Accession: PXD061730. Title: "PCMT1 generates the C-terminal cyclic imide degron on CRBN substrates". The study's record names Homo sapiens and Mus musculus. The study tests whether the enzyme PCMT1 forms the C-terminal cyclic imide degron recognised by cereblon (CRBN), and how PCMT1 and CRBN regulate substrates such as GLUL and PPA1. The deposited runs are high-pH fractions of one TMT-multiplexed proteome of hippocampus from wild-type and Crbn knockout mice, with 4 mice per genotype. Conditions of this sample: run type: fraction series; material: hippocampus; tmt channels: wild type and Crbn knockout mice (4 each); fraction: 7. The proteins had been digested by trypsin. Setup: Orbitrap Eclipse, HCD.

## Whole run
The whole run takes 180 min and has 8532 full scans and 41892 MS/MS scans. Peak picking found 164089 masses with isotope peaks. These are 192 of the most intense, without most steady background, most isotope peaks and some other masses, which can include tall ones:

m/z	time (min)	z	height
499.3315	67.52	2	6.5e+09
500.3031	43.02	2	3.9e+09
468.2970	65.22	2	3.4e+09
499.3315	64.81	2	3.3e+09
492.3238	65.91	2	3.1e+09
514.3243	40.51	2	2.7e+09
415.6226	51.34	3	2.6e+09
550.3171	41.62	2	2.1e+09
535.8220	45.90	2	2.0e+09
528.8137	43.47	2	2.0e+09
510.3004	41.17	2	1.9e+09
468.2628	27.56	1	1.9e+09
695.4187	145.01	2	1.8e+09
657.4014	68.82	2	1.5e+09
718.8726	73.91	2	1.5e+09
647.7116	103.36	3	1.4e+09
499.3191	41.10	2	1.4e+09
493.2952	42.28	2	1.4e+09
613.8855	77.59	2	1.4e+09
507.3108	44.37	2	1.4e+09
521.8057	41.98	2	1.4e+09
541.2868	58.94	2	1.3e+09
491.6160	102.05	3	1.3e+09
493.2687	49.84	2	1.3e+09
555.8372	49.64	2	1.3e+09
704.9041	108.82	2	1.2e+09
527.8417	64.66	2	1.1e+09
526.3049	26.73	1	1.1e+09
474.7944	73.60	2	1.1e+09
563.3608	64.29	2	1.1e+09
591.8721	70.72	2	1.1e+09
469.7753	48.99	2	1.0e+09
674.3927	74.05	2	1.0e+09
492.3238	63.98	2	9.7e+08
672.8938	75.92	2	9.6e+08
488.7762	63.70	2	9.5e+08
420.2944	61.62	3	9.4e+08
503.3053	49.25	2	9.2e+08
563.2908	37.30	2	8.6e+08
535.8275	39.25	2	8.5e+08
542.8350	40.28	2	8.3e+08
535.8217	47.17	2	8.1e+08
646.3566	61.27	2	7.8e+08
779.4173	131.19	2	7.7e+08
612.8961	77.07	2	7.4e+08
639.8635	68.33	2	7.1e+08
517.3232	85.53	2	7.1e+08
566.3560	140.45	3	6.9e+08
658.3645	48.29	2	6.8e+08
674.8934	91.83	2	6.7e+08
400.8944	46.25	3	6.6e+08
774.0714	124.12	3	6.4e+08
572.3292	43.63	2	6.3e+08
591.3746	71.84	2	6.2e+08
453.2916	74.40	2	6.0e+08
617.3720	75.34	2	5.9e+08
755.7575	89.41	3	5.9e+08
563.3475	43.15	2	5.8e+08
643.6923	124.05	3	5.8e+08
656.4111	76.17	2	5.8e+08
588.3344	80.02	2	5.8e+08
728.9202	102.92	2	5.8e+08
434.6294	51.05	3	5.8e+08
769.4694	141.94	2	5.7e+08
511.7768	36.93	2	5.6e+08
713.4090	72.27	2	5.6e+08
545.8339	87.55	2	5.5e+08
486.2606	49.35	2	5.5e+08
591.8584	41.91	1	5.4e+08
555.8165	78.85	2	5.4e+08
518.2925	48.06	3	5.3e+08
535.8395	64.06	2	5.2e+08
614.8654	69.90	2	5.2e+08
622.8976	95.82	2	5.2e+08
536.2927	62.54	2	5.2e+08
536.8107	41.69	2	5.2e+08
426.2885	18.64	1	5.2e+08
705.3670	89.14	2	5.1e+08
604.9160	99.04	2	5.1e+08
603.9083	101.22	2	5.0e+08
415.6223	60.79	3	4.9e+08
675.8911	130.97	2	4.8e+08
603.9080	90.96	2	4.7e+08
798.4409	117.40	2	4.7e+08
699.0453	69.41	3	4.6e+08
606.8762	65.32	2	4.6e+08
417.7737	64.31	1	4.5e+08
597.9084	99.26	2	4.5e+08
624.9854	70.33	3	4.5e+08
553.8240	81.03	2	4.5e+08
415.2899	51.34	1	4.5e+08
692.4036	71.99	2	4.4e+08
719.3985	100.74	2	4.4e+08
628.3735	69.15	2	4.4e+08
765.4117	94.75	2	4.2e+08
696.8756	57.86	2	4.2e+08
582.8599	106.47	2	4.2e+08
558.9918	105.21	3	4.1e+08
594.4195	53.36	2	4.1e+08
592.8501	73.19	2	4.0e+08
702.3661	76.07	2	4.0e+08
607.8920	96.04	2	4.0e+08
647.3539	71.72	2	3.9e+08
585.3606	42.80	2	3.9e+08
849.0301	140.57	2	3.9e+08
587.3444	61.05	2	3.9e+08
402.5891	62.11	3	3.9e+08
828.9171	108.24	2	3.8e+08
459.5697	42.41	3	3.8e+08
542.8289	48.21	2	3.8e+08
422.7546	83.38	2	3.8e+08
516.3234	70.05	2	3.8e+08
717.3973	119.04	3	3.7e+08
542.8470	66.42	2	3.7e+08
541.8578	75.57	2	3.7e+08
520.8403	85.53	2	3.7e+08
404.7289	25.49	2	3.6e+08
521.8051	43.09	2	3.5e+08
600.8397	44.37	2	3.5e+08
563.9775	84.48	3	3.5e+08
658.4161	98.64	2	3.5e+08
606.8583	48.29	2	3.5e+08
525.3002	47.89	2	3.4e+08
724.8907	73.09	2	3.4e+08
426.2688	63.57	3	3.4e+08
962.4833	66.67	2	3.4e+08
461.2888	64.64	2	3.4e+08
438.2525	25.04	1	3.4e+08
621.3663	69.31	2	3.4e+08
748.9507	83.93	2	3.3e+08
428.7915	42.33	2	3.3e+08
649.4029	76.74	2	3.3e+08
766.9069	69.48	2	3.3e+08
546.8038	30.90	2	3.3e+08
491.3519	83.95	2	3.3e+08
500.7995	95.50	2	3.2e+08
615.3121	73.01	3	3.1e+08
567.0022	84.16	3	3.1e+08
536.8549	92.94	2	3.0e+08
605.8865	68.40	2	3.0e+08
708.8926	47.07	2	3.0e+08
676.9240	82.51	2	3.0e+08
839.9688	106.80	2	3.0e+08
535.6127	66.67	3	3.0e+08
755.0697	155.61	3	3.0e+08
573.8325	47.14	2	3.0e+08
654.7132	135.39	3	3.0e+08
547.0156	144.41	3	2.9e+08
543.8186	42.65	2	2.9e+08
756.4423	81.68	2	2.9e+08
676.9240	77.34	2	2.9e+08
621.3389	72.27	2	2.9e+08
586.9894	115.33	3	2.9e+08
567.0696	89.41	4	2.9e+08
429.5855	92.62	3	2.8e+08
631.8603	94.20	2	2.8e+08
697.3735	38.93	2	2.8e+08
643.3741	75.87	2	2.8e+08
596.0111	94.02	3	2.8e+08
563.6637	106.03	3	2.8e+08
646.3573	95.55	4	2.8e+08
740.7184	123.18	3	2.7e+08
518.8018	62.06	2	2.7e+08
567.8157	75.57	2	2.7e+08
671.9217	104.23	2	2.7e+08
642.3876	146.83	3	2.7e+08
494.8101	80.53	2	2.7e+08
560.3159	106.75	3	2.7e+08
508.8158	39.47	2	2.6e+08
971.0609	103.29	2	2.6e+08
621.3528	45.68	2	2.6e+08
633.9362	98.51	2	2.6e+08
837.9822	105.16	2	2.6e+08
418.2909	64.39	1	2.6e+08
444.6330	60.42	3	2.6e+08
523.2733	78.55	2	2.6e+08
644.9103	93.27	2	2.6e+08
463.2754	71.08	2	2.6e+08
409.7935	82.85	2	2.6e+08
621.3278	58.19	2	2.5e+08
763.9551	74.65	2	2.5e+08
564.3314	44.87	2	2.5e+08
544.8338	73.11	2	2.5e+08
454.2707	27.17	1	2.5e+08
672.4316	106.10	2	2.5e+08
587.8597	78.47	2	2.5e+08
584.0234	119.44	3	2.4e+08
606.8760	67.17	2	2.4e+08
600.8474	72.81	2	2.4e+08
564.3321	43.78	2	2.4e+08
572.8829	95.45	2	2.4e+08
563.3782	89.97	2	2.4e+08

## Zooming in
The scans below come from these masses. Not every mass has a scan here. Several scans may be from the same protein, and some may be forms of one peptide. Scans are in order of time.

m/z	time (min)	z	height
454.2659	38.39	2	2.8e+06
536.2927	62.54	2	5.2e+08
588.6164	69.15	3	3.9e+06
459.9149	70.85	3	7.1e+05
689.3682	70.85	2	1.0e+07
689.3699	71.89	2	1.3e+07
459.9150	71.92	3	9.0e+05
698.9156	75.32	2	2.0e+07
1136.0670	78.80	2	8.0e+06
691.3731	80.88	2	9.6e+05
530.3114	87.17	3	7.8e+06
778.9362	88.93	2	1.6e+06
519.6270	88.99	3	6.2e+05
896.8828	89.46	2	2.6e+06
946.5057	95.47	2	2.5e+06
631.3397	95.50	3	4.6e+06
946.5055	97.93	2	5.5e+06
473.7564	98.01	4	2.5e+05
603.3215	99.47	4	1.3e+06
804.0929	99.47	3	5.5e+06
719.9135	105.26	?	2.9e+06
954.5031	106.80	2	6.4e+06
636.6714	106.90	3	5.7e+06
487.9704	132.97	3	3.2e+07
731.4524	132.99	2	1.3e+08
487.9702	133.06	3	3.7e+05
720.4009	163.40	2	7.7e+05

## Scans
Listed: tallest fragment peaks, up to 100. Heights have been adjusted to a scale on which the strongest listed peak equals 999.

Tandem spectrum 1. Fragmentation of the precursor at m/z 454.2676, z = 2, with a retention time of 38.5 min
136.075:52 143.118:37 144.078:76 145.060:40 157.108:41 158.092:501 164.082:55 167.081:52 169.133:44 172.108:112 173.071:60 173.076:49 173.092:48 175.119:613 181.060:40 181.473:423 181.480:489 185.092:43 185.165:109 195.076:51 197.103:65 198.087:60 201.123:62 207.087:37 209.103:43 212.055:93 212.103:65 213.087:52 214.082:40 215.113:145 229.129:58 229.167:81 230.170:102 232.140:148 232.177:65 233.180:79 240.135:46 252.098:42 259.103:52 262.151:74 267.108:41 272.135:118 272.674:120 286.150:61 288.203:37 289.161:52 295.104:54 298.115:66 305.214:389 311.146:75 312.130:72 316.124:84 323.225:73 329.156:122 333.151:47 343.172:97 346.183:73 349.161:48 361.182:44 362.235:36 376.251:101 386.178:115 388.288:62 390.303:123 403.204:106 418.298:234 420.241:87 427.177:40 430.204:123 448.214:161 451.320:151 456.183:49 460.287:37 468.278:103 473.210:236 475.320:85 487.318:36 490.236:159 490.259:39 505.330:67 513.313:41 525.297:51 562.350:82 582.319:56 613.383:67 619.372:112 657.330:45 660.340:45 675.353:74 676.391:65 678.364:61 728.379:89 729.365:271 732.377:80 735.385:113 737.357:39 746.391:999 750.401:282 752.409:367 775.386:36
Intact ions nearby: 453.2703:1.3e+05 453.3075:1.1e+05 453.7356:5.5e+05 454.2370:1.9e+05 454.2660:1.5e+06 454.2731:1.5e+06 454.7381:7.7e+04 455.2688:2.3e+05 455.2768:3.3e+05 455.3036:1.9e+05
Putative IDs:
1. (+304.21)-LSGGGGR, probability 0.99
From: SHC-transforming protein 1 (Shc1, P98083) (or a close relative)
Peak annotations: y1 at 175.119, y2 at 232.140, y3 at 289.161, y4 at 346.183, y5 at 403.204, y6 at 490.236, b1 at 418.298, b2 at 505.330, b3 at 562.350, b4 at 619.372, b5 at 676.391, y1-H2O at 157.108, y1-NH3 at 158.092, y2-NH3 at 215.113, y3-NH3 at 272.135, y4-NH3 at 329.156, y5-NH3 at 386.178, y6-NH3 at 473.210, b2-H2O at 487.318, a1 at 390.303, internal-SGGG at 259.103, cleaved tag at 305.214

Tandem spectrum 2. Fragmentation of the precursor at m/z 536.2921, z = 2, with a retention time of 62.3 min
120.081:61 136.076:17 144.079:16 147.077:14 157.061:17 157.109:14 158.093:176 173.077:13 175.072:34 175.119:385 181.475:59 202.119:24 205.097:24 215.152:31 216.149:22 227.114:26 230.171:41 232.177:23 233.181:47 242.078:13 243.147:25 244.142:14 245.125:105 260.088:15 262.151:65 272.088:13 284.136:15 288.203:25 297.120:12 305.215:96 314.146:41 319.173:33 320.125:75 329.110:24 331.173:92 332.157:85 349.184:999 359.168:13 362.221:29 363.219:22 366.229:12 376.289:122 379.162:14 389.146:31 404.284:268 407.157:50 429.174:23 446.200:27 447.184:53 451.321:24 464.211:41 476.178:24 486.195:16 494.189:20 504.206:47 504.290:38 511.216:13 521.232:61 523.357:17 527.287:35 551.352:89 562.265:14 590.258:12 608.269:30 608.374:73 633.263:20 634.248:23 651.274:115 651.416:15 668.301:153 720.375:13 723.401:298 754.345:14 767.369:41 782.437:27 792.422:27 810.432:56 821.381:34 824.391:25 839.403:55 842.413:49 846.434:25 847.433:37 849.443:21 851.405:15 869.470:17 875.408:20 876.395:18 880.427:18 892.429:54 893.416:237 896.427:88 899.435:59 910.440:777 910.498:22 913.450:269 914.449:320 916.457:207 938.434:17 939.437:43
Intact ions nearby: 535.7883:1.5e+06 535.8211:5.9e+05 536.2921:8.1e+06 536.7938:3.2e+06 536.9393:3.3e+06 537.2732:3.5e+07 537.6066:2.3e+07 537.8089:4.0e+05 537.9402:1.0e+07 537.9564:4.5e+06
Putative IDs:
1. (+304.21)-VFGDSSR, probability 0.99
From: Alpha-internexin (Ina, P46660) (or a close relative)
Peak annotations: y1 at 175.119, y2 at 262.151, y3 at 349.184, y4 at 464.211, y5 at 521.232, y6 at 668.301, b1 at 404.284, b2 at 551.352, b3 at 608.374, b4 at 723.401, b5 at 810.432, y1-H2O at 157.109, y1-NH3 at 158.093, y2-H2O at 244.142, y2-NH3 at 245.125, y3-H2O at 331.173, y3-NH3 at 332.157, y4-H2O at 446.200, y4-NH3 at 447.184, y5-NH3 at 504.206, y6-NH3 at 651.274, b5-H2O at 792.422, a1 at 376.289, a2 at 523.357, a5 at 782.437, prec-H2O(2+) at 527.287, internal-SS-CO at 147.077, internal-SS-H2O at 157.061, internal-SS at 175.072, internal-FG at 205.097, internal-GDS-H2O at 242.078, internal-GDS at 260.088, internal-FGD at 320.125, internal-FGDS at 407.157, imm(F) at 120.081, cleaved tag at 305.215

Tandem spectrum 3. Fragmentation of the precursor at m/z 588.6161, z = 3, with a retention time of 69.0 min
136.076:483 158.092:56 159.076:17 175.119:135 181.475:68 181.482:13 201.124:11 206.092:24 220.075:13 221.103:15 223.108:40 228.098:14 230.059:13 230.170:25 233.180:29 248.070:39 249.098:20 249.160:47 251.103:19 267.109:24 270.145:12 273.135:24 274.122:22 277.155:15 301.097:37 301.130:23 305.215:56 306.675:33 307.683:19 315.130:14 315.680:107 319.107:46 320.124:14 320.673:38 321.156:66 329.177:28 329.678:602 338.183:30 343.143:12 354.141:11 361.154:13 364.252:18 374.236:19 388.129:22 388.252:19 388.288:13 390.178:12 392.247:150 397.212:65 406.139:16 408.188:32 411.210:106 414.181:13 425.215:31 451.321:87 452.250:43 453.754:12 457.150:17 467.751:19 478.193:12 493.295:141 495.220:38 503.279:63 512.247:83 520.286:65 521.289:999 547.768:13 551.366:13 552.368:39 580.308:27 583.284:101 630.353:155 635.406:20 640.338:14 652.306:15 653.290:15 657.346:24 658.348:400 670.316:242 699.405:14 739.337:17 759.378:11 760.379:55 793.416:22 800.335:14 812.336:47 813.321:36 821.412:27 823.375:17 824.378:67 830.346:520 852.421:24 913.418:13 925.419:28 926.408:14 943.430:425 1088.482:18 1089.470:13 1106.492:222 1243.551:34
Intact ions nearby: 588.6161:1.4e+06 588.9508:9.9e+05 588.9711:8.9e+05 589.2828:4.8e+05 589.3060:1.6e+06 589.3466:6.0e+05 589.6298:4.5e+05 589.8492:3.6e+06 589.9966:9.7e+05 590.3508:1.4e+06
Putative IDs:
1. (+304.21)-SEHYLC(+57.02)SASSYR, probability 0.99
From: Alpha-internexin (Ina, P46660)
Peak annotations: y1 at 175.119, y2 at 338.183, y3 at 425.215, y4 at 512.247, y5 at 583.284, y6 at 670.316, y7 at 830.346, y8 at 943.430, y9 at 1106.492, y10 at 1243.551, b1 at 392.247, b2 at 521.289, b3 at 658.348, b3(2+) at 329.678, b4 at 821.412, b4(2+) at 411.210, b5(2+) at 467.751, b6(2+) at 547.768, y1-NH3 at 158.092, y2-NH3 at 321.156, y3-NH3 at 408.188, y4-NH3 at 495.220, y6-H2O at 652.306, y6-NH3 at 653.290, y7-H2O at 812.336, y7-NH3 at 813.321, y8-H2O at 925.419, y8-NH3 at 926.408, y9-H2O at 1088.482, y9-NH3 at 1089.470, b2-H2O at 503.279, b3-H2O at 640.338, b3-H2O(2+) at 320.673, a1 at 364.252, a2 at 493.295, a3 at 630.353, a4 at 793.416, internal-SA at 159.076, internal-C(+57.02)S-CO at 220.075, internal-SY-CO at 223.108, internal-C(+57.02)S-H2O at 230.059, internal-C(+57.02)S at 248.070, internal-EH-H2O at 249.098, internal-YL-CO at 249.160, internal-SY at 251.103, internal-EH at 267.109, internal-HY-CO at 273.135, internal-LC(+57.02) at 274.122, internal-YL at 277.155, internal-C(+57.02)SA-H2O at 301.097, internal-HY at 301.130, internal-C(+57.02)SA at 319.107, internal-LC(+57.02)S-H2O at 343.143, internal-LC(+57.02)S at 361.154, internal-C(+57.02)SAS at 406.139, imm(Y) at 136.076, cleaved tag at 305.215

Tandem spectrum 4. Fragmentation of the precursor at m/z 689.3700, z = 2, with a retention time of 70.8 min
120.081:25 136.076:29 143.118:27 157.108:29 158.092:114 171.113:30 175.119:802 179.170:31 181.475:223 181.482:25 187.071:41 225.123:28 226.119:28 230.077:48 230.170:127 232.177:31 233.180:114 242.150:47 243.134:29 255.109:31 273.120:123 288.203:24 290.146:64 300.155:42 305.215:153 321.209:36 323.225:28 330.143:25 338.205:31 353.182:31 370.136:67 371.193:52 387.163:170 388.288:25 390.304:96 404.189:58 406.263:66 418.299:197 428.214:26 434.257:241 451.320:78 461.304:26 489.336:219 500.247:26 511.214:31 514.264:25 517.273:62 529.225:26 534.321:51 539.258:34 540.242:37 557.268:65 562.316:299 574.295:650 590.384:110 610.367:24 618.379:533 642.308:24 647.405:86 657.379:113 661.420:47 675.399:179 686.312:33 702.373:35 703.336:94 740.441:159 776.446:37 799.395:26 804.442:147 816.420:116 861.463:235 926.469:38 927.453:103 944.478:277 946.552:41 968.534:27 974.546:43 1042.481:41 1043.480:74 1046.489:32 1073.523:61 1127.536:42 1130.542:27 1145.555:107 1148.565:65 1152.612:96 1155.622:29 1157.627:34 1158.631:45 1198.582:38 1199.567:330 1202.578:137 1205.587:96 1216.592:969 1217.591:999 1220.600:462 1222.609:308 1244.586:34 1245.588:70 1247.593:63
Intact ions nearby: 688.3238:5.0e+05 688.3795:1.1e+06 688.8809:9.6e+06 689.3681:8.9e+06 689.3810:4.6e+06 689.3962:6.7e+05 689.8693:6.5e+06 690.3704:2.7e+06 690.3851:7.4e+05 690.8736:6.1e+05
Putative IDs:
1. (+304.21)-EQLQ(+0.98)GLNDR, probability 0.99
From: Alpha-internexin (Ina, P46660) (or a close relative)
Peak annotations: y1 at 175.119, y2 at 290.146, y3 at 404.189, y4 at 517.273, y5 at 574.295, y6 at 703.336, y7 at 816.420, y8 at 944.478, b1 at 434.257, b2 at 562.316, b3 at 675.399, b4 at 804.442, b5 at 861.463, b6 at 974.546, y1-H2O at 157.108, y1-NH3 at 158.092, y2-NH3 at 273.120, y3-NH3 at 387.163, y4-NH3 at 500.247, y5-NH3 at 557.268, y6-NH3 at 686.312, y7-NH3 at 799.395, y8-H2O at 926.469, y8-NH3 at 927.453, a1 at 406.263, a2 at 534.321, a3 at 647.405, a4 at 776.446, a6 at 946.552, internal-LQ(+0.98)G at 300.155, internal-QLQ(+0.98) at 371.193, internal-QLQ(+0.98)G at 428.214, cleaved tag at 305.215

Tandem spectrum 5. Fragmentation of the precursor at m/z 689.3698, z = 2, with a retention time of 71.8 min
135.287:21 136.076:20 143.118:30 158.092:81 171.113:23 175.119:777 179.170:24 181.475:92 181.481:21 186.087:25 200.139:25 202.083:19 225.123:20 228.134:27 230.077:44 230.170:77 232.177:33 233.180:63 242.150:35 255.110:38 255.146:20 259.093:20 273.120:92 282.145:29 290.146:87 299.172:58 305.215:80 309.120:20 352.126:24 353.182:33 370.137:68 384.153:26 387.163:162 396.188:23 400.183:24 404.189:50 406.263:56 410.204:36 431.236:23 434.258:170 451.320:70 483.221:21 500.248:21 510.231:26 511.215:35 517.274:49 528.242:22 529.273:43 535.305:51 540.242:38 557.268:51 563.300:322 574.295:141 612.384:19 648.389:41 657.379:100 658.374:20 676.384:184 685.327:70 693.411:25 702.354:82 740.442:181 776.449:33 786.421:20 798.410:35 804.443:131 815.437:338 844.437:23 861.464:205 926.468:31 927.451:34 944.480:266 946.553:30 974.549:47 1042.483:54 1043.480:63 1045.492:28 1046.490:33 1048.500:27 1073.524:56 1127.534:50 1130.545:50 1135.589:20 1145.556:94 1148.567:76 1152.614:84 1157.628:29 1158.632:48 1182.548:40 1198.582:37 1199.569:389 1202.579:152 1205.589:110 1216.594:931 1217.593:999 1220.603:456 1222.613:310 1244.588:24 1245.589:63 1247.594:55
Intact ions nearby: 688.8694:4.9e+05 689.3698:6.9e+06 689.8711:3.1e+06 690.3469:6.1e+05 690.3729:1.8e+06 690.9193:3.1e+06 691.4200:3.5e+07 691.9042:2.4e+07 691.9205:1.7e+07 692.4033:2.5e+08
Same precursor as scan 4. A modification may sit on another residue here, which would move the fragments between the two sites. Shared peaks include that scan's b5, b6, y1, y2, y3, y4, y5 and y8.
Putative IDs:
1. (+304.21)-EQ(+0.98)LQGLNDR, probability 0.99
From: Alpha-internexin (Ina, P46660) (or a close relative)
Peak annotations: y1 at 175.119, y2 at 290.146, y3 at 404.189, y4 at 517.274, y5 at 574.295, y6 at 702.354, y7 at 815.437, y8 at 944.480, b1 at 434.258, b2 at 563.300, b3 at 676.384, b4 at 804.443, b5 at 861.464, b6 at 974.549, y1-NH3 at 158.092, y2-NH3 at 273.120, y3-NH3 at 387.163, y4-NH3 at 500.248, y5-NH3 at 557.268, y6-NH3 at 685.327, y7-NH3 at 798.410, y8-H2O at 926.468, y8-NH3 at 927.451, b3-H2O at 658.374, b5-NH3 at 844.437, a1 at 406.263, a2 at 535.305, a3 at 648.389, a4 at 776.449, a6 at 946.553, internal-LQG at 299.172, internal-GLND at 400.183, cleaved tag at 305.215

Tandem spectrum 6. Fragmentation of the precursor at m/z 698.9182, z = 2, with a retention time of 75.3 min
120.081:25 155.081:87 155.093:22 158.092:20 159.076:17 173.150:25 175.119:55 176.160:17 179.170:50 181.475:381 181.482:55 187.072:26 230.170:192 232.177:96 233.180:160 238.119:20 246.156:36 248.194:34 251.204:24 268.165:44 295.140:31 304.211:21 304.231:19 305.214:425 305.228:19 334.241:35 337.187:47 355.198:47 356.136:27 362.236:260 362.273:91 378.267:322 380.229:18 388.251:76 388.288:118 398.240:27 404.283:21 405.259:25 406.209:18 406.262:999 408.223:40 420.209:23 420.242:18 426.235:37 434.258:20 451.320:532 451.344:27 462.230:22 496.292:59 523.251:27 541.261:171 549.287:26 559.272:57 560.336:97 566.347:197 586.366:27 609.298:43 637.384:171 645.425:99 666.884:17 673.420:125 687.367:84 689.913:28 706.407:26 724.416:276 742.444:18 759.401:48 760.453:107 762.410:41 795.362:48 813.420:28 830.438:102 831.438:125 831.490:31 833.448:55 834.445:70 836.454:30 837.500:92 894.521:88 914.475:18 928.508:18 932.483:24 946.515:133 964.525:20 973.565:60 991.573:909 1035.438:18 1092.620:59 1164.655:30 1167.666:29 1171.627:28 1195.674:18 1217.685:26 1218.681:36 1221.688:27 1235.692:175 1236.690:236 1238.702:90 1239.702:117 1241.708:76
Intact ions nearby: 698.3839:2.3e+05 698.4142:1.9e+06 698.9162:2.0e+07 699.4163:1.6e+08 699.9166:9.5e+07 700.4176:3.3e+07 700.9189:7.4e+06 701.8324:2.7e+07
Putative IDs:
1. (+304.21)-TPGLSADK(+304.21), probability 0.99
From: Deoxynucleotidyltransferase terminal-interacting protein 2 (Dnttip2, Q8R2M2)
Peak annotations: y1 at 451.320, y2 at 566.347, y3 at 637.384, y4 at 724.416, y5 at 837.500, y6 at 894.521, y7 at 991.573, y7(2+) at 496.292, b1 at 406.262, b3 at 560.336, b4 at 673.420, b5 at 760.453, b6 at 831.490, b7 at 946.515, y4-H2O at 706.407, y7-H2O at 973.565, b5-H2O at 742.444, b7-H2O at 928.508, a1 at 378.267, a4 at 645.425, prec-H2O(2+) at 689.913, internal-PG at 155.081, internal-SA at 159.076, internal-AD at 187.072, internal-PGL at 268.165, internal-PGLS at 355.198, internal-PGLSA at 426.235, internal-PGLSAD at 541.261, cleaved tag at 305.214

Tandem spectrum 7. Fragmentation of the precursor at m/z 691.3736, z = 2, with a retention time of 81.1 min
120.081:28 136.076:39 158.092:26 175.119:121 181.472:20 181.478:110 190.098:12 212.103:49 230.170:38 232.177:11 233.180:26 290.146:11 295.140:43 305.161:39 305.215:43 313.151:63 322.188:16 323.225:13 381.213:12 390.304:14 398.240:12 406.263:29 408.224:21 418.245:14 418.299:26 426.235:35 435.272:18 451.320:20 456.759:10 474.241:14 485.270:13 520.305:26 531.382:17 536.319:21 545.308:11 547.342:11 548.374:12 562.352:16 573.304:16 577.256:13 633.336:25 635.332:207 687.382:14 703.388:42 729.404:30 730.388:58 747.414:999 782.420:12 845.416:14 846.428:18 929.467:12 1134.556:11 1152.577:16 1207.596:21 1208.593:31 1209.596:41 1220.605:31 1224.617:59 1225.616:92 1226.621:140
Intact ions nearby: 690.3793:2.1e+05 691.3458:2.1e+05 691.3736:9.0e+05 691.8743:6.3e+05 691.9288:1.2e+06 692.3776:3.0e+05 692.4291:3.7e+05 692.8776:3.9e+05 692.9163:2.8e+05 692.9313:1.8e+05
Putative IDs:
1. (+304.21)-TNDPNTLFR, probability 0.99
From: RasGAP-activating-like protein 1 (Rasal1, Q9Z268)
Peak annotations: y1 at 175.119, y2 at 322.188, y3 at 435.272, y4 at 536.319, y6 at 747.414, b1 at 406.263, b2 at 520.305, b3 at 635.332, b5 at 846.428, y1-NH3 at 158.092, y2-NH3 at 305.161, y3-NH3 at 418.245, y5-NH3 at 633.336, y6-H2O at 729.404, y6-NH3 at 730.388, y7-NH3 at 845.416, b6-H2O at 929.467, internal-PN at 212.103, internal-PNT-H2O at 295.140, internal-PNT at 313.151, internal-PNTL at 426.235, internal-PNTLF at 573.304, imm(F) at 120.081, cleaved tag at 305.215

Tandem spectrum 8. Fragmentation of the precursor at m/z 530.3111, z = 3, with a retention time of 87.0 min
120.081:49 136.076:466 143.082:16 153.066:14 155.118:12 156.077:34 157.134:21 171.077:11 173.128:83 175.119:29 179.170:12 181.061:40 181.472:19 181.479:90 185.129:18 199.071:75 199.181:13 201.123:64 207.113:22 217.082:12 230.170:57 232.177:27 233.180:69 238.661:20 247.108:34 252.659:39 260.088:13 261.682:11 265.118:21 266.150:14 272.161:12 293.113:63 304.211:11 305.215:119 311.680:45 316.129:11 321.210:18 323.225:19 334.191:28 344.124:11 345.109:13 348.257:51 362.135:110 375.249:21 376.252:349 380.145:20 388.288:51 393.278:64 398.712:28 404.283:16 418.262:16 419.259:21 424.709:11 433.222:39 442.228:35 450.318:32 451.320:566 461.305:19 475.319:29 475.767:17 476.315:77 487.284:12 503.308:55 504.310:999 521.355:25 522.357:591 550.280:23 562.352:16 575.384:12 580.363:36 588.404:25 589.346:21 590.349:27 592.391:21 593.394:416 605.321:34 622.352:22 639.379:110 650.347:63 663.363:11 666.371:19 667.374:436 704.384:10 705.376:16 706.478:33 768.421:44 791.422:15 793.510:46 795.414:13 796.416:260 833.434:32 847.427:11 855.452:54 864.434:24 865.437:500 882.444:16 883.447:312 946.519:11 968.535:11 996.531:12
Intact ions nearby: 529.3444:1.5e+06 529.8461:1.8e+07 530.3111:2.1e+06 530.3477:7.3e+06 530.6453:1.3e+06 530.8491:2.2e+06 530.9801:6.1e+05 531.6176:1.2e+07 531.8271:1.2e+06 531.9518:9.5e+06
Putative IDs:
1. (+304.21)-AQYESLAAK(+304.21), probability 0.70
2. (+304.21)-AQYESIAAK(+304.21), probability 0.30
Mass alone cannot separate the I and L versions.
From: Alpha-internexin (Ina, P46660) (or a close relative)
Peak annotations for the leading candidate: y1 at 451.320, y2 at 522.357, y2(2+) at 261.682, y3 at 593.394, y4 at 706.478, y5 at 793.510, b1 at 376.252, b2 at 504.310, b3 at 667.374, b4 at 796.416, b5 at 883.447, b6 at 996.531, y3-H2O at 575.384, b2-NH3 at 487.284, b3-NH3 at 650.347, b5-H2O at 865.437, a1 at 348.257, a2 at 476.315, a3 at 639.379, a4 at 768.421, a5 at 855.452, a6 at 968.535, internal-AA at 143.082, internal-LA-CO at 157.134, internal-SL-CO at 173.128, internal-LA at 185.129, internal-ES-H2O at 199.071, internal-SL at 201.123, internal-ES at 217.082, internal-YE-CO at 265.118, internal-SLA at 272.161, internal-YE at 293.113, internal-YES-H2O at 362.135, internal-YES at 380.145, imm(Y) at 136.076, cleaved tag at 305.215

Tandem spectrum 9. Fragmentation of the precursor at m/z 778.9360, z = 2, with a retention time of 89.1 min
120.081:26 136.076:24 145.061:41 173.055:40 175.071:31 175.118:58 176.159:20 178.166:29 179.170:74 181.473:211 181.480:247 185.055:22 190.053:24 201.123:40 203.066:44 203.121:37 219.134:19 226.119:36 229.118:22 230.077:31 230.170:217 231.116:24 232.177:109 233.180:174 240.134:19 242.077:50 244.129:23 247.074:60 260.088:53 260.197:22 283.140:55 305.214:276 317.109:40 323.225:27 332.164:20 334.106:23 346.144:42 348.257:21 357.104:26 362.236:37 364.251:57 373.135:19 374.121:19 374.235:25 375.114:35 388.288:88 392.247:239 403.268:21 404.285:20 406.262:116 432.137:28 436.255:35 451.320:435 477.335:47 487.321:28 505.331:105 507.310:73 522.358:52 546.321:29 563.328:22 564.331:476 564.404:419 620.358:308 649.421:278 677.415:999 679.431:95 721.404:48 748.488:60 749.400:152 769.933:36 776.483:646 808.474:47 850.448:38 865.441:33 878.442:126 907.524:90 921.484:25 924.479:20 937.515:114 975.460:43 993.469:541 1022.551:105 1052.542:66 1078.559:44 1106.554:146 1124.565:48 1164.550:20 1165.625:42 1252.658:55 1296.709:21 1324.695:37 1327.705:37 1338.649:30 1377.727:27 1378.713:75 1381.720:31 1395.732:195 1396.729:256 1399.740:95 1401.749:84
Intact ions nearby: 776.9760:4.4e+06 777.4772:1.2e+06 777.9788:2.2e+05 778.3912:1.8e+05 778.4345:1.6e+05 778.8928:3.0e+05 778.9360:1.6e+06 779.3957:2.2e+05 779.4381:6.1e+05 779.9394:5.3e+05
Putative IDs:
1. (+304.21)-SLDEEDLK(+304.21), probability 0.99
From: Deoxynucleotidyltransferase terminal-interacting protein 2 (Dnttip2, Q8R2M2) (or a close relative)
Peak annotations: y1 at 451.320, y2 at 564.404, y3 at 679.431, y4 at 808.474, y5 at 937.515, y6 at 1052.542, y7 at 1165.625, b1 at 392.247, b2 at 505.331, b3 at 620.358, b4 at 749.400, b5 at 878.442, b6 at 993.469, b7 at 1106.554, b2-H2O at 487.321, b6-H2O at 975.460, a1 at 364.251, a2 at 477.335, a4 at 721.404, a5 at 850.448, a7 at 1078.559, prec-H2O(2+) at 769.933, internal-DEE at 374.121, cleaved tag at 305.214

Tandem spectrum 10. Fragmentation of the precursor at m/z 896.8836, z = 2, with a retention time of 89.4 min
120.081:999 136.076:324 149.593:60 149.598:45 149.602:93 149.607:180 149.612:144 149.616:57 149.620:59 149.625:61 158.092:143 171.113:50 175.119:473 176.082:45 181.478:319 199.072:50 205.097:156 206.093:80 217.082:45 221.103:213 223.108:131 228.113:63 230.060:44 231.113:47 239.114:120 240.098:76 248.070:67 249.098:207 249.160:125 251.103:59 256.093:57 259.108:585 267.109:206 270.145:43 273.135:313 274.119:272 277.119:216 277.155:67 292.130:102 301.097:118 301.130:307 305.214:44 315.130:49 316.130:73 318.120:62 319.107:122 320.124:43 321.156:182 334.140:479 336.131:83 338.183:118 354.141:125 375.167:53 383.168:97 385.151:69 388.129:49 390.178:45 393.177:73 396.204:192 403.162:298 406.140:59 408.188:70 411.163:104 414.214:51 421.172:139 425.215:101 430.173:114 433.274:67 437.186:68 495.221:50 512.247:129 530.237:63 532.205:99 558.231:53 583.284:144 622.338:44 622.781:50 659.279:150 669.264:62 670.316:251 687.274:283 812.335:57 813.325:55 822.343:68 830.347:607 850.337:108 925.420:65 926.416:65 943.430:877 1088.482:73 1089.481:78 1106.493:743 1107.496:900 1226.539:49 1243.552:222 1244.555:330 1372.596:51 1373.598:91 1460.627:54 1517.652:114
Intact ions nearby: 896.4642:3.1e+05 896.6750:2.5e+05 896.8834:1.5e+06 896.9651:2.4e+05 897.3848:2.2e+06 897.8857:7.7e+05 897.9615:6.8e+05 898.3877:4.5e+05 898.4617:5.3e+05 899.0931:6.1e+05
Against scan 3, this peptide measures about 28.93 Da heavier. Recurring here: scan 3's y3, y4, y5, y6, y7, y8, y9 and y10. Shifted by that mass: scan 3's b1 to 421.172 (b4 here), b3 to 687.274 (b6 here), b4 to 850.337 (b7 here).
Putative IDs:
1. (+42.01)-SFGSEHYLC(+57.02)SASSYR, probability 0.99
From: Alpha-internexin (Ina, P46660)
Peak annotations: y1 at 175.119, y2 at 338.183, y3 at 425.215, y4 at 512.247, y5 at 583.284, y6 at 670.316, y7 at 830.347, y8 at 943.430, y9 at 1106.493, y10 at 1243.552, y11 at 1372.596, b2 at 277.119, b3 at 334.140, b4 at 421.172, b6 at 687.274, b7 at 850.337, y1-NH3 at 158.092, y2-NH3 at 321.156, y3-NH3 at 408.188, y4-NH3 at 495.221, y7-H2O at 812.335, y7-NH3 at 813.325, y8-H2O at 925.420, y9-H2O at 1088.482, b2-H2O at 259.108, b3-H2O at 316.130, b4-H2O at 403.162, b5-H2O at 532.205, b6-H2O at 669.264, a4 at 393.177, a6 at 659.279, a7 at 822.343, internal-SE-H2O at 199.072, internal-FG at 205.097, internal-SE at 217.082, internal-SY-CO at 223.108, internal-C(+57.02)S-H2O at 230.060, internal-EH-CO at 239.114, internal-C(+57.02)S at 248.070, internal-EH-H2O at 249.098, internal-YL-CO at 249.160, internal-SY at 251.103, internal-EH at 267.109, internal-HY-CO at 273.135, internal-FGS-H2O at 274.119, internal-YL at 277.155, internal-FGS at 292.130, internal-C(+57.02)SA-H2O at 301.097, internal-HY at 301.130, internal-C(+57.02)SA at 319.107, internal-SEH-H2O at 336.131, internal-SEH at 354.141, internal-C(+57.02)SAS at 406.140, internal-GSEH at 411.163, internal-HYL at 414.214, internal-EHY at 430.173, internal-YLC(+57.02) at 437.186, imm(F) at 120.081, imm(Y) at 136.076, y8-H2O iso1 at 926.416, y9-H2O iso1 at 1089.481, y9 iso1 at 1107.496, y10 iso1 at 1244.555

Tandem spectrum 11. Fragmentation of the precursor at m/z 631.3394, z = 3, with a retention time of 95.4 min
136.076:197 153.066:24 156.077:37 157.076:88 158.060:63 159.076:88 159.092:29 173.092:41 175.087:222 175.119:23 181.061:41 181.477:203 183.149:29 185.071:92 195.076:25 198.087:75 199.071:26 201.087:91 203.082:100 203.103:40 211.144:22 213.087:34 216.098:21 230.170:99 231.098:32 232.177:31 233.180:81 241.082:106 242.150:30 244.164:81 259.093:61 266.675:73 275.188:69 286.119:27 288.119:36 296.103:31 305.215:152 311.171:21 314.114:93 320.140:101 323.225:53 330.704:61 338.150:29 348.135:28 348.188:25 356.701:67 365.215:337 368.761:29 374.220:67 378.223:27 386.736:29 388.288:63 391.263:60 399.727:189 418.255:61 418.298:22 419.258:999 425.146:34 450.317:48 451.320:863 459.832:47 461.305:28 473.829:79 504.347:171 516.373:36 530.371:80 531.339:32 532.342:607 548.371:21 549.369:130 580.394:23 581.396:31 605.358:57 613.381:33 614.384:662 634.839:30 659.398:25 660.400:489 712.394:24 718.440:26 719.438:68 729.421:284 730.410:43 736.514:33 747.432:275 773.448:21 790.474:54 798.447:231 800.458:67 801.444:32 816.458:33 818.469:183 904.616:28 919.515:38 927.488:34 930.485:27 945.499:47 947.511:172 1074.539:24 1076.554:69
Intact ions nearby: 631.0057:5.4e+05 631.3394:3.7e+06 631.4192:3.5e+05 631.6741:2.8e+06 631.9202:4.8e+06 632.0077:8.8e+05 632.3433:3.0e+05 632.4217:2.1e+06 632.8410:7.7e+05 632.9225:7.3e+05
Putative IDs:
1. (+304.21)-NLQSAEEW(+15.99)YK(+304.21), probability 0.90
From: Alpha-internexin (Ina, P46660)
Peak annotations: y1 at 451.320, y2 at 614.384, y3 at 816.458, y4 at 945.499, y5 at 1074.539, b1 at 419.258, b2 at 532.342, b3 at 660.400, b4 at 747.432, b5 at 818.469, b6 at 947.511, b7 at 1076.554, y3-H2O at 798.447, y4-H2O at 927.488, b4-H2O at 729.421, b4-NH3 at 730.410, b5-H2O at 800.458, b5-NH3 at 801.444, b6-NH3 at 930.485, a1 at 391.263, a2 at 504.347, a4 at 719.438, a5 at 790.474, a6 at 919.515, internal-SA at 159.076, internal-AE-CO at 173.092, internal-QS-H2O at 198.087, internal-AE at 201.087, internal-QS at 216.098, internal-EE-CO at 231.098, internal-EE-H2O at 241.082, internal-LQ at 242.150, internal-EE at 259.093, internal-SAE at 288.119, imm(Y) at 136.076, imm(W) at 159.092, cleaved tag at 305.215

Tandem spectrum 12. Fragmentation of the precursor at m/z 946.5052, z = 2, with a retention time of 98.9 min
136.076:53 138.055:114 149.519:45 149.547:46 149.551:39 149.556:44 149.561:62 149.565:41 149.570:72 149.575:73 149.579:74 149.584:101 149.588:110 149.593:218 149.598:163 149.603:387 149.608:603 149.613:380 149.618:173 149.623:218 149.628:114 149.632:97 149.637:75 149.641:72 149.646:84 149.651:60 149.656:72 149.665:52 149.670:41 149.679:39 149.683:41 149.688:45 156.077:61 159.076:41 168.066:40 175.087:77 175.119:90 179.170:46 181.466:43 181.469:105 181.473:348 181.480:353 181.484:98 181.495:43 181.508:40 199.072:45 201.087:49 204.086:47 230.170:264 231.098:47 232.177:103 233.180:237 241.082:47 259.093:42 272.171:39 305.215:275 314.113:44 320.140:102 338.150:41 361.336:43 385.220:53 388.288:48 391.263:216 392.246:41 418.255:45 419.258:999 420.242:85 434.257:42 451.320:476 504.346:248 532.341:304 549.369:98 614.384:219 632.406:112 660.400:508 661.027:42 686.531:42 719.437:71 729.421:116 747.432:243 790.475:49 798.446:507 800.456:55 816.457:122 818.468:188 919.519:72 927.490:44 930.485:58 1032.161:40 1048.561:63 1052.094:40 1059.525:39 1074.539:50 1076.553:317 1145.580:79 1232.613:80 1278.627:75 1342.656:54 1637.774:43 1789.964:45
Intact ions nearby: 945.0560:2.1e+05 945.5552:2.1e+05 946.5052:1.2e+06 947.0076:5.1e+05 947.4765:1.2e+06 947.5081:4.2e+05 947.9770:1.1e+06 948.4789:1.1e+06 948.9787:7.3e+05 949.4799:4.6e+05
The same neutral mass as scan 11, at another charge, but 4 min later. The peaks in common include scan 11's b3, b4, b5, b7, y1, y2, y3 and y5.
Putative IDs:
1. (+304.21)-NLQSAEEW(+15.99)YK(+304.21), probability 0.90
From: Alpha-internexin (Ina, P46660)
Peak annotations: y1 at 451.320, y2 at 614.384, y3 at 816.457, y5 at 1074.539, y6 at 1145.580, y7 at 1232.613, b1 at 419.258, b2 at 532.341, b3 at 660.400, b4 at 747.432, b5 at 818.468, b7 at 1076.553, b8 at 1278.627, y3-H2O at 798.446, y4-H2O at 927.490, y8-H2O at 1342.656, b4-H2O at 729.421, b5-H2O at 800.456, b6-NH3 at 930.485, b7-NH3 at 1059.525, a1 at 391.263, a2 at 504.346, a3 at 632.406, a4 at 719.437, a5 at 790.475, a7 at 1048.561, imm(Y) at 136.076, cleaved tag at 305.215

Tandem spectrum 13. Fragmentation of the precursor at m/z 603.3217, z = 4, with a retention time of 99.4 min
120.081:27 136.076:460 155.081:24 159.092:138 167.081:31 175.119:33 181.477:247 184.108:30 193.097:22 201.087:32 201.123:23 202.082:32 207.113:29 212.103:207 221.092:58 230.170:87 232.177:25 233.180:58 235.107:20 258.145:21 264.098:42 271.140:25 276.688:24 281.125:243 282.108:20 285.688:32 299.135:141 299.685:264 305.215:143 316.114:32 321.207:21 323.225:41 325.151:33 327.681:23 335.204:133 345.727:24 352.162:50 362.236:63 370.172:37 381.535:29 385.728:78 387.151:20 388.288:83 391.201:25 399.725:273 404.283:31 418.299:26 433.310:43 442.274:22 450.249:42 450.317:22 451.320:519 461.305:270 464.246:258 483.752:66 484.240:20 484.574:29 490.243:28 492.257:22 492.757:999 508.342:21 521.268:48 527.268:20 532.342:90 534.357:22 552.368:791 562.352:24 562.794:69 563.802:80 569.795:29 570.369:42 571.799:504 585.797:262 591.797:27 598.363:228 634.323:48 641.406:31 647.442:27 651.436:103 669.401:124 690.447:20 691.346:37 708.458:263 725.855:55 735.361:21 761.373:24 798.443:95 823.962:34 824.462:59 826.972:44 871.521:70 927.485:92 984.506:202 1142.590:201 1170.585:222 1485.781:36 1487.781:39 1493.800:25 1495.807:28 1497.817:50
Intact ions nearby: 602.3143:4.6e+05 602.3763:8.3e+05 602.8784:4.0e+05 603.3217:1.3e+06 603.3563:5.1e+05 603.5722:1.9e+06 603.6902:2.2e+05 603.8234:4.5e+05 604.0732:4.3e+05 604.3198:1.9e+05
Putative IDs:
1. (+304.21)-GVHAEEGWPNSAYGVTK(+304.21), probability 0.99
From: Carbonyl reductase [NADPH] 1 (Cbr1, P48758)
Peak annotations: y1 at 451.320, y2 at 552.368, y2(2+) at 276.688, y3 at 651.436, y4 at 708.458, y5 at 871.521, b1 at 362.236, b2 at 461.305, b3 at 598.363, b3(2+) at 299.685, b4 at 669.401, b4(2+) at 335.204, b5 at 798.443, b5(2+) at 399.725, b6 at 927.485, b6(2+) at 464.246, b7 at 984.506, b7(2+) at 492.757, b8 at 1170.585, b8(2+) at 585.797, b9(2+) at 634.323, b10(2+) at 691.346, y2-H2O at 534.357, y4-H2O at 690.447, y4-H2O(2+) at 345.727, y8-NH3(2+) at 563.802, b7-H2O(2+) at 483.752, b11-H2O(2+) at 725.855, b12-H2O(2+) at 761.373, a2 at 433.310, a3 at 570.369, a4 at 641.406, a8 at 1142.590, internal-PN-CO at 184.108, internal-YG-CO at 193.097, internal-AE at 201.087, internal-VT at 201.123, internal-NS at 202.082, internal-AY-CO at 207.113, internal-PN at 212.103, internal-YG at 221.092, internal-AY at 235.107, internal-GVT at 258.145, internal-PNS-H2O at 281.125, internal-PNS at 299.135, internal-EEG at 316.114, internal-PNSA at 370.172, internal-AEEG at 387.151, imm(Y) at 136.076, imm(W) at 159.092, cleaved tag at 305.215

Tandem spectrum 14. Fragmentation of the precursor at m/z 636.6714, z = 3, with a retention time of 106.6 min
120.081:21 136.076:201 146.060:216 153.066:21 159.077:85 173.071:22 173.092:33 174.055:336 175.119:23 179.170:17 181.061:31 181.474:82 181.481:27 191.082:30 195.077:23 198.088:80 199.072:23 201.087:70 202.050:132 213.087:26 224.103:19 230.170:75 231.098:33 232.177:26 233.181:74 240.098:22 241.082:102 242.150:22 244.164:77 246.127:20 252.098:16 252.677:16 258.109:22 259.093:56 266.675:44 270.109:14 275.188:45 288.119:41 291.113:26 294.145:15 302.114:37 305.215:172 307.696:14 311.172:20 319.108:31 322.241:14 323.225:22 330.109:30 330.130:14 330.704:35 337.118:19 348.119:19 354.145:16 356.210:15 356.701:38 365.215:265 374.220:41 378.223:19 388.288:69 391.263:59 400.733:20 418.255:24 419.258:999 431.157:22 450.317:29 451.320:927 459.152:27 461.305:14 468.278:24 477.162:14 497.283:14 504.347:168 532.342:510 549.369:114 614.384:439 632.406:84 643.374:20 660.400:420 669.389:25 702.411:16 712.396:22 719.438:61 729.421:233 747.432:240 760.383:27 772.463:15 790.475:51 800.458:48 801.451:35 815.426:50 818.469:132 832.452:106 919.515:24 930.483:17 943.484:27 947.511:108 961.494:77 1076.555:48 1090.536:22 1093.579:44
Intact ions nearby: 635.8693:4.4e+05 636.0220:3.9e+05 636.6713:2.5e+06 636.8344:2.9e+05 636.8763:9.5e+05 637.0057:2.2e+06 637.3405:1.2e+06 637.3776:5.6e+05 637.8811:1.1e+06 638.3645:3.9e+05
Against scan 11, this peptide measures about 16.00 Da heavier. Recurring here: scan 11's b2, b3, b4, b5, b6, b7, y1 and y2. Moved by the same mass: scan 11's y3 to 832.452, y4 to 961.494, y5 to 1090.536.
Putative IDs:
1. (+304.21)-NLQSAEEW(+31.99)YK(+304.21), probability 0.90
From: Alpha-internexin (Ina, P46660)
Peak annotations: y1 at 451.320, y2 at 614.384, y2(2+) at 307.696, y3 at 832.452, y4 at 961.494, y5 at 1090.536, b1 at 419.258, b2 at 532.342, b3 at 660.400, b4 at 747.432, b5 at 818.469, b6 at 947.511, b7 at 1076.555, y3-NH3 at 815.426, y4-H2O at 943.484, b3-NH3 at 643.374, b4-H2O at 729.421, b5-H2O at 800.458, b5-NH3 at 801.451, b6-NH3 at 930.483, a1 at 391.263, a2 at 504.347, a3 at 632.406, a4 at 719.438, a5 at 790.475, a6 at 919.515, internal-SA at 159.077, internal-AE-CO at 173.092, internal-AE at 201.087, internal-EE-CO at 231.098, internal-EE-H2O at 241.082, internal-LQ at 242.150, internal-EE at 259.093, internal-SAE-H2O at 270.109, internal-SAE at 288.119, internal-EW(+31.99)-H2O at 330.109, internal-AEE at 330.130, internal-EW(+31.99) at 348.119, internal-EEW(+31.99)-H2O at 459.152, internal-EEW(+31.99) at 477.162, imm(Y) at 136.076, cleaved tag at 305.215

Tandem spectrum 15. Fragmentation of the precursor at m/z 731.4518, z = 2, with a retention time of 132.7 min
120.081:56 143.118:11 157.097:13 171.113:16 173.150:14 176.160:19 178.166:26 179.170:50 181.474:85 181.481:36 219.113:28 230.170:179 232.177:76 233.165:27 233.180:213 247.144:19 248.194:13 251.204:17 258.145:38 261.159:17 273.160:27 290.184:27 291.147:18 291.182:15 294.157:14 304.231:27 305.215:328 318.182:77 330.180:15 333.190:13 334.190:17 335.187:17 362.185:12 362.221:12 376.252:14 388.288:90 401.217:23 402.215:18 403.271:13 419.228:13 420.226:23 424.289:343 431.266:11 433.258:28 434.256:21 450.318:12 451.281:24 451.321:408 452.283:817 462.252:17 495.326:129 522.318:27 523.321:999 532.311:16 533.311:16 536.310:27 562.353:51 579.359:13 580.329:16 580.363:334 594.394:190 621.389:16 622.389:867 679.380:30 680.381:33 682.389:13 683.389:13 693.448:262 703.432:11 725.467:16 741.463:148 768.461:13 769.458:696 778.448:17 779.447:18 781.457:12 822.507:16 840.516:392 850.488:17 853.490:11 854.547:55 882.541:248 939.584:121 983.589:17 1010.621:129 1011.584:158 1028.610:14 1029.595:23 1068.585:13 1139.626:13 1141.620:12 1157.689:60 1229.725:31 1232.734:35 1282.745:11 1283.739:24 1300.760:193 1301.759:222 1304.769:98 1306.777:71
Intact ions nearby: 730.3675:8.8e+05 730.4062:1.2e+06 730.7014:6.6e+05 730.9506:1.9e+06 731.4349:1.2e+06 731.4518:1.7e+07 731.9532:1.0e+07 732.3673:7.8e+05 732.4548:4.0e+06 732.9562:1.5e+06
Putative IDs:
1. (+304.21)-FAVFIEK(+304.21), probability 0.99
From: Alpha-internexin (Ina, P46660)
Peak annotations: y1 at 451.321, y2 at 580.363, y3 at 693.448, y4 at 840.516, y5 at 939.584, y6 at 1010.621, b1 at 452.283, b2 at 523.321, b3 at 622.389, b4 at 769.458, b5 at 882.541, b6 at 1011.584, y2-H2O at 562.353, y4-H2O at 822.507, a1 at 424.289, a2 at 495.326, a3 at 594.394, a4 at 741.463, a5 at 854.547, a6 at 983.589, internal-AV-CO at 143.118, internal-AV at 171.113, internal-FI-CO at 233.165, internal-VF at 247.144, internal-FI at 261.159, internal-AVF at 318.182, internal-AVFI at 431.266, imm(F) at 120.081, cleaved tag at 305.215

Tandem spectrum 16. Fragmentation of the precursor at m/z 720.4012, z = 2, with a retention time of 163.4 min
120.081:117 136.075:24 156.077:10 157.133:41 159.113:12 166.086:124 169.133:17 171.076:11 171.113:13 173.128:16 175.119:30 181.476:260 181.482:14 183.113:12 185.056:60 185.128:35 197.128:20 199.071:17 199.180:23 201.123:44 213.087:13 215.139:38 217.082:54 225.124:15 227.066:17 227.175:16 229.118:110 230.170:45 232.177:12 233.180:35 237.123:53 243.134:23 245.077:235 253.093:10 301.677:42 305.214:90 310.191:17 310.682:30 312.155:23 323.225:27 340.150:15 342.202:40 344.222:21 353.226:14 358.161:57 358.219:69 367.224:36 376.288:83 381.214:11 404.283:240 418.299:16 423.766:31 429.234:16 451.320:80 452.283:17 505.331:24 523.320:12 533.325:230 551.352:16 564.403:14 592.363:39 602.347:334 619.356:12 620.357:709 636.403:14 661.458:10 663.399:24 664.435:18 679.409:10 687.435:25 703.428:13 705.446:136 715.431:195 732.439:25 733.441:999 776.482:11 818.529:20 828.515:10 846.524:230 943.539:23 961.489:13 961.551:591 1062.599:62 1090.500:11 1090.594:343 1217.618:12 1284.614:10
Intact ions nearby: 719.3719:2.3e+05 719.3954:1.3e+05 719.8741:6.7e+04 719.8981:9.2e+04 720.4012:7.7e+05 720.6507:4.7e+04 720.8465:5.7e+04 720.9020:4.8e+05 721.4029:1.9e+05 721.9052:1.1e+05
Putative IDs:
1. (+304.21)-VESLLDELAF, probability 0.99
From: Alpha-internexin (Ina, P46660)
Peak annotations: y1 at 166.086, y2 at 237.123, b1 at 404.283, b2 at 533.325, b3 at 620.357, b4 at 733.441, b5 at 846.524, b6 at 961.551, b7 at 1090.594, b3-H2O at 602.347, b4-H2O at 715.431, b5-H2O at 828.515, b6-H2O at 943.539, a1 at 376.288, a2 at 505.331, a3 at 592.363, a4 at 705.446, a5 at 818.529, a7 at 1062.599, internal-LA-CO at 157.133, internal-SL-CO at 173.128, internal-SL-H2O at 183.113, internal-LA at 185.128, internal-ES-H2O at 199.071, internal-LL-CO at 199.180, internal-SL at 201.123, internal-EL-CO at 215.139, internal-ES at 217.082, internal-EL-H2O at 225.124, internal-DE-H2O at 227.066, internal-LL at 227.175, internal-LD at 229.118, internal-EL at 243.134, internal-DE at 245.077, internal-LDE-H2O at 340.150, internal-LLD at 342.202, internal-LDE at 358.161, internal-SLLD at 429.234, imm(F) at 120.081, cleaved tag at 305.214

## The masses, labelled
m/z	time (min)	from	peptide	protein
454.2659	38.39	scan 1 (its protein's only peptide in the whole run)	(+304.21)-LSGGGGR	Shc1 (or a close relative) (rests on one peptide)
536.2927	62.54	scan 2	(+304.21)-VFGDSSR	Ina (or a close relative)
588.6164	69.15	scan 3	(+304.21)-SEHYLC(+57.02)SASSYR	Ina
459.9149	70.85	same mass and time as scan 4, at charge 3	(+304.21)-EQLQ(+0.98)GLNDR	Ina (or a close relative)
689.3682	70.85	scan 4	(+304.21)-EQLQ(+0.98)GLNDR	Ina (or a close relative)
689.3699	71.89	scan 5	(+304.21)-EQ(+0.98)LQGLNDR	Ina (or a close relative)
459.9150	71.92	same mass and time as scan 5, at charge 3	(+304.21)-EQ(+0.98)LQGLNDR	Ina (or a close relative)
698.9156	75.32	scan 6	(+304.21)-TPGLSADK(+304.21)	Dnttip2
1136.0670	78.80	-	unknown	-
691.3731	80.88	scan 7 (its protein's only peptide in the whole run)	(+304.21)-TNDPNTLFR	Rasal1 (rests on one peptide)
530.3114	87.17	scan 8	(+304.21)-AQYESLAAK(+304.21) (I or L uncertain)	Ina (or a close relative)
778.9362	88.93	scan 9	(+304.21)-SLDEEDLK(+304.21)	Dnttip2 (or a close relative)
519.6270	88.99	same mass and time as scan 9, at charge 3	(+304.21)-SLDEEDLK(+304.21)	Dnttip2 (or a close relative)
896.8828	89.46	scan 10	(+42.01)-SFGSEHYLC(+57.02)SASSYR	Ina
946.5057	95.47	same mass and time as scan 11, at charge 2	(+304.21)-NLQSAEEW(+15.99)YK(+304.21)	Ina
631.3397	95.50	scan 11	(+304.21)-NLQSAEEW(+15.99)YK(+304.21)	Ina
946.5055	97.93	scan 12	(+304.21)-NLQSAEEW(+15.99)YK(+304.21)	Ina
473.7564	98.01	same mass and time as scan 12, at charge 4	(+304.21)-NLQSAEEW(+15.99)YK(+304.21)	Ina
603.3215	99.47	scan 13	(+304.21)-GVHAEEGWPNSAYGVTK(+304.21)	Cbr1
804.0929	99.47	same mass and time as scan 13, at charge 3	(+304.21)-GVHAEEGWPNSAYGVTK(+304.21)	Cbr1
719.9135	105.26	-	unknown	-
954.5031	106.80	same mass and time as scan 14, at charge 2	(+304.21)-NLQSAEEW(+31.99)YK(+304.21)	Ina
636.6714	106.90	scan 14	(+304.21)-NLQSAEEW(+31.99)YK(+304.21)	Ina
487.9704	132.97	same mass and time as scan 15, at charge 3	(+304.21)-FAVFIEK(+304.21)	Ina
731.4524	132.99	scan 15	(+304.21)-FAVFIEK(+304.21)	Ina
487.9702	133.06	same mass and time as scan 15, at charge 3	(+304.21)-FAVFIEK(+304.21)	Ina
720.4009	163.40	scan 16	(+304.21)-VESLLDELAF	Ina

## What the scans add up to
- Scans 2, 3, 4, 5, 8, 10, 11, 12, 14, 15 and 16: 8 peptides of Alpha-internexin (Ina, P46660). These scans cover residues 2-16, 18-24, 96-111, 217-226 and 270-288 of its 501 residues. 3 of the peptides could also come from a close relative.
- Scans 6 and 9: 2 peptides of Deoxynucleotidyltransferase terminal-interacting protein 2 (Dnttip2, Q8R2M2). These scans cover residues 300-307 and 495-502 of its 758 residues. 1 of the peptides could also come from a close relative.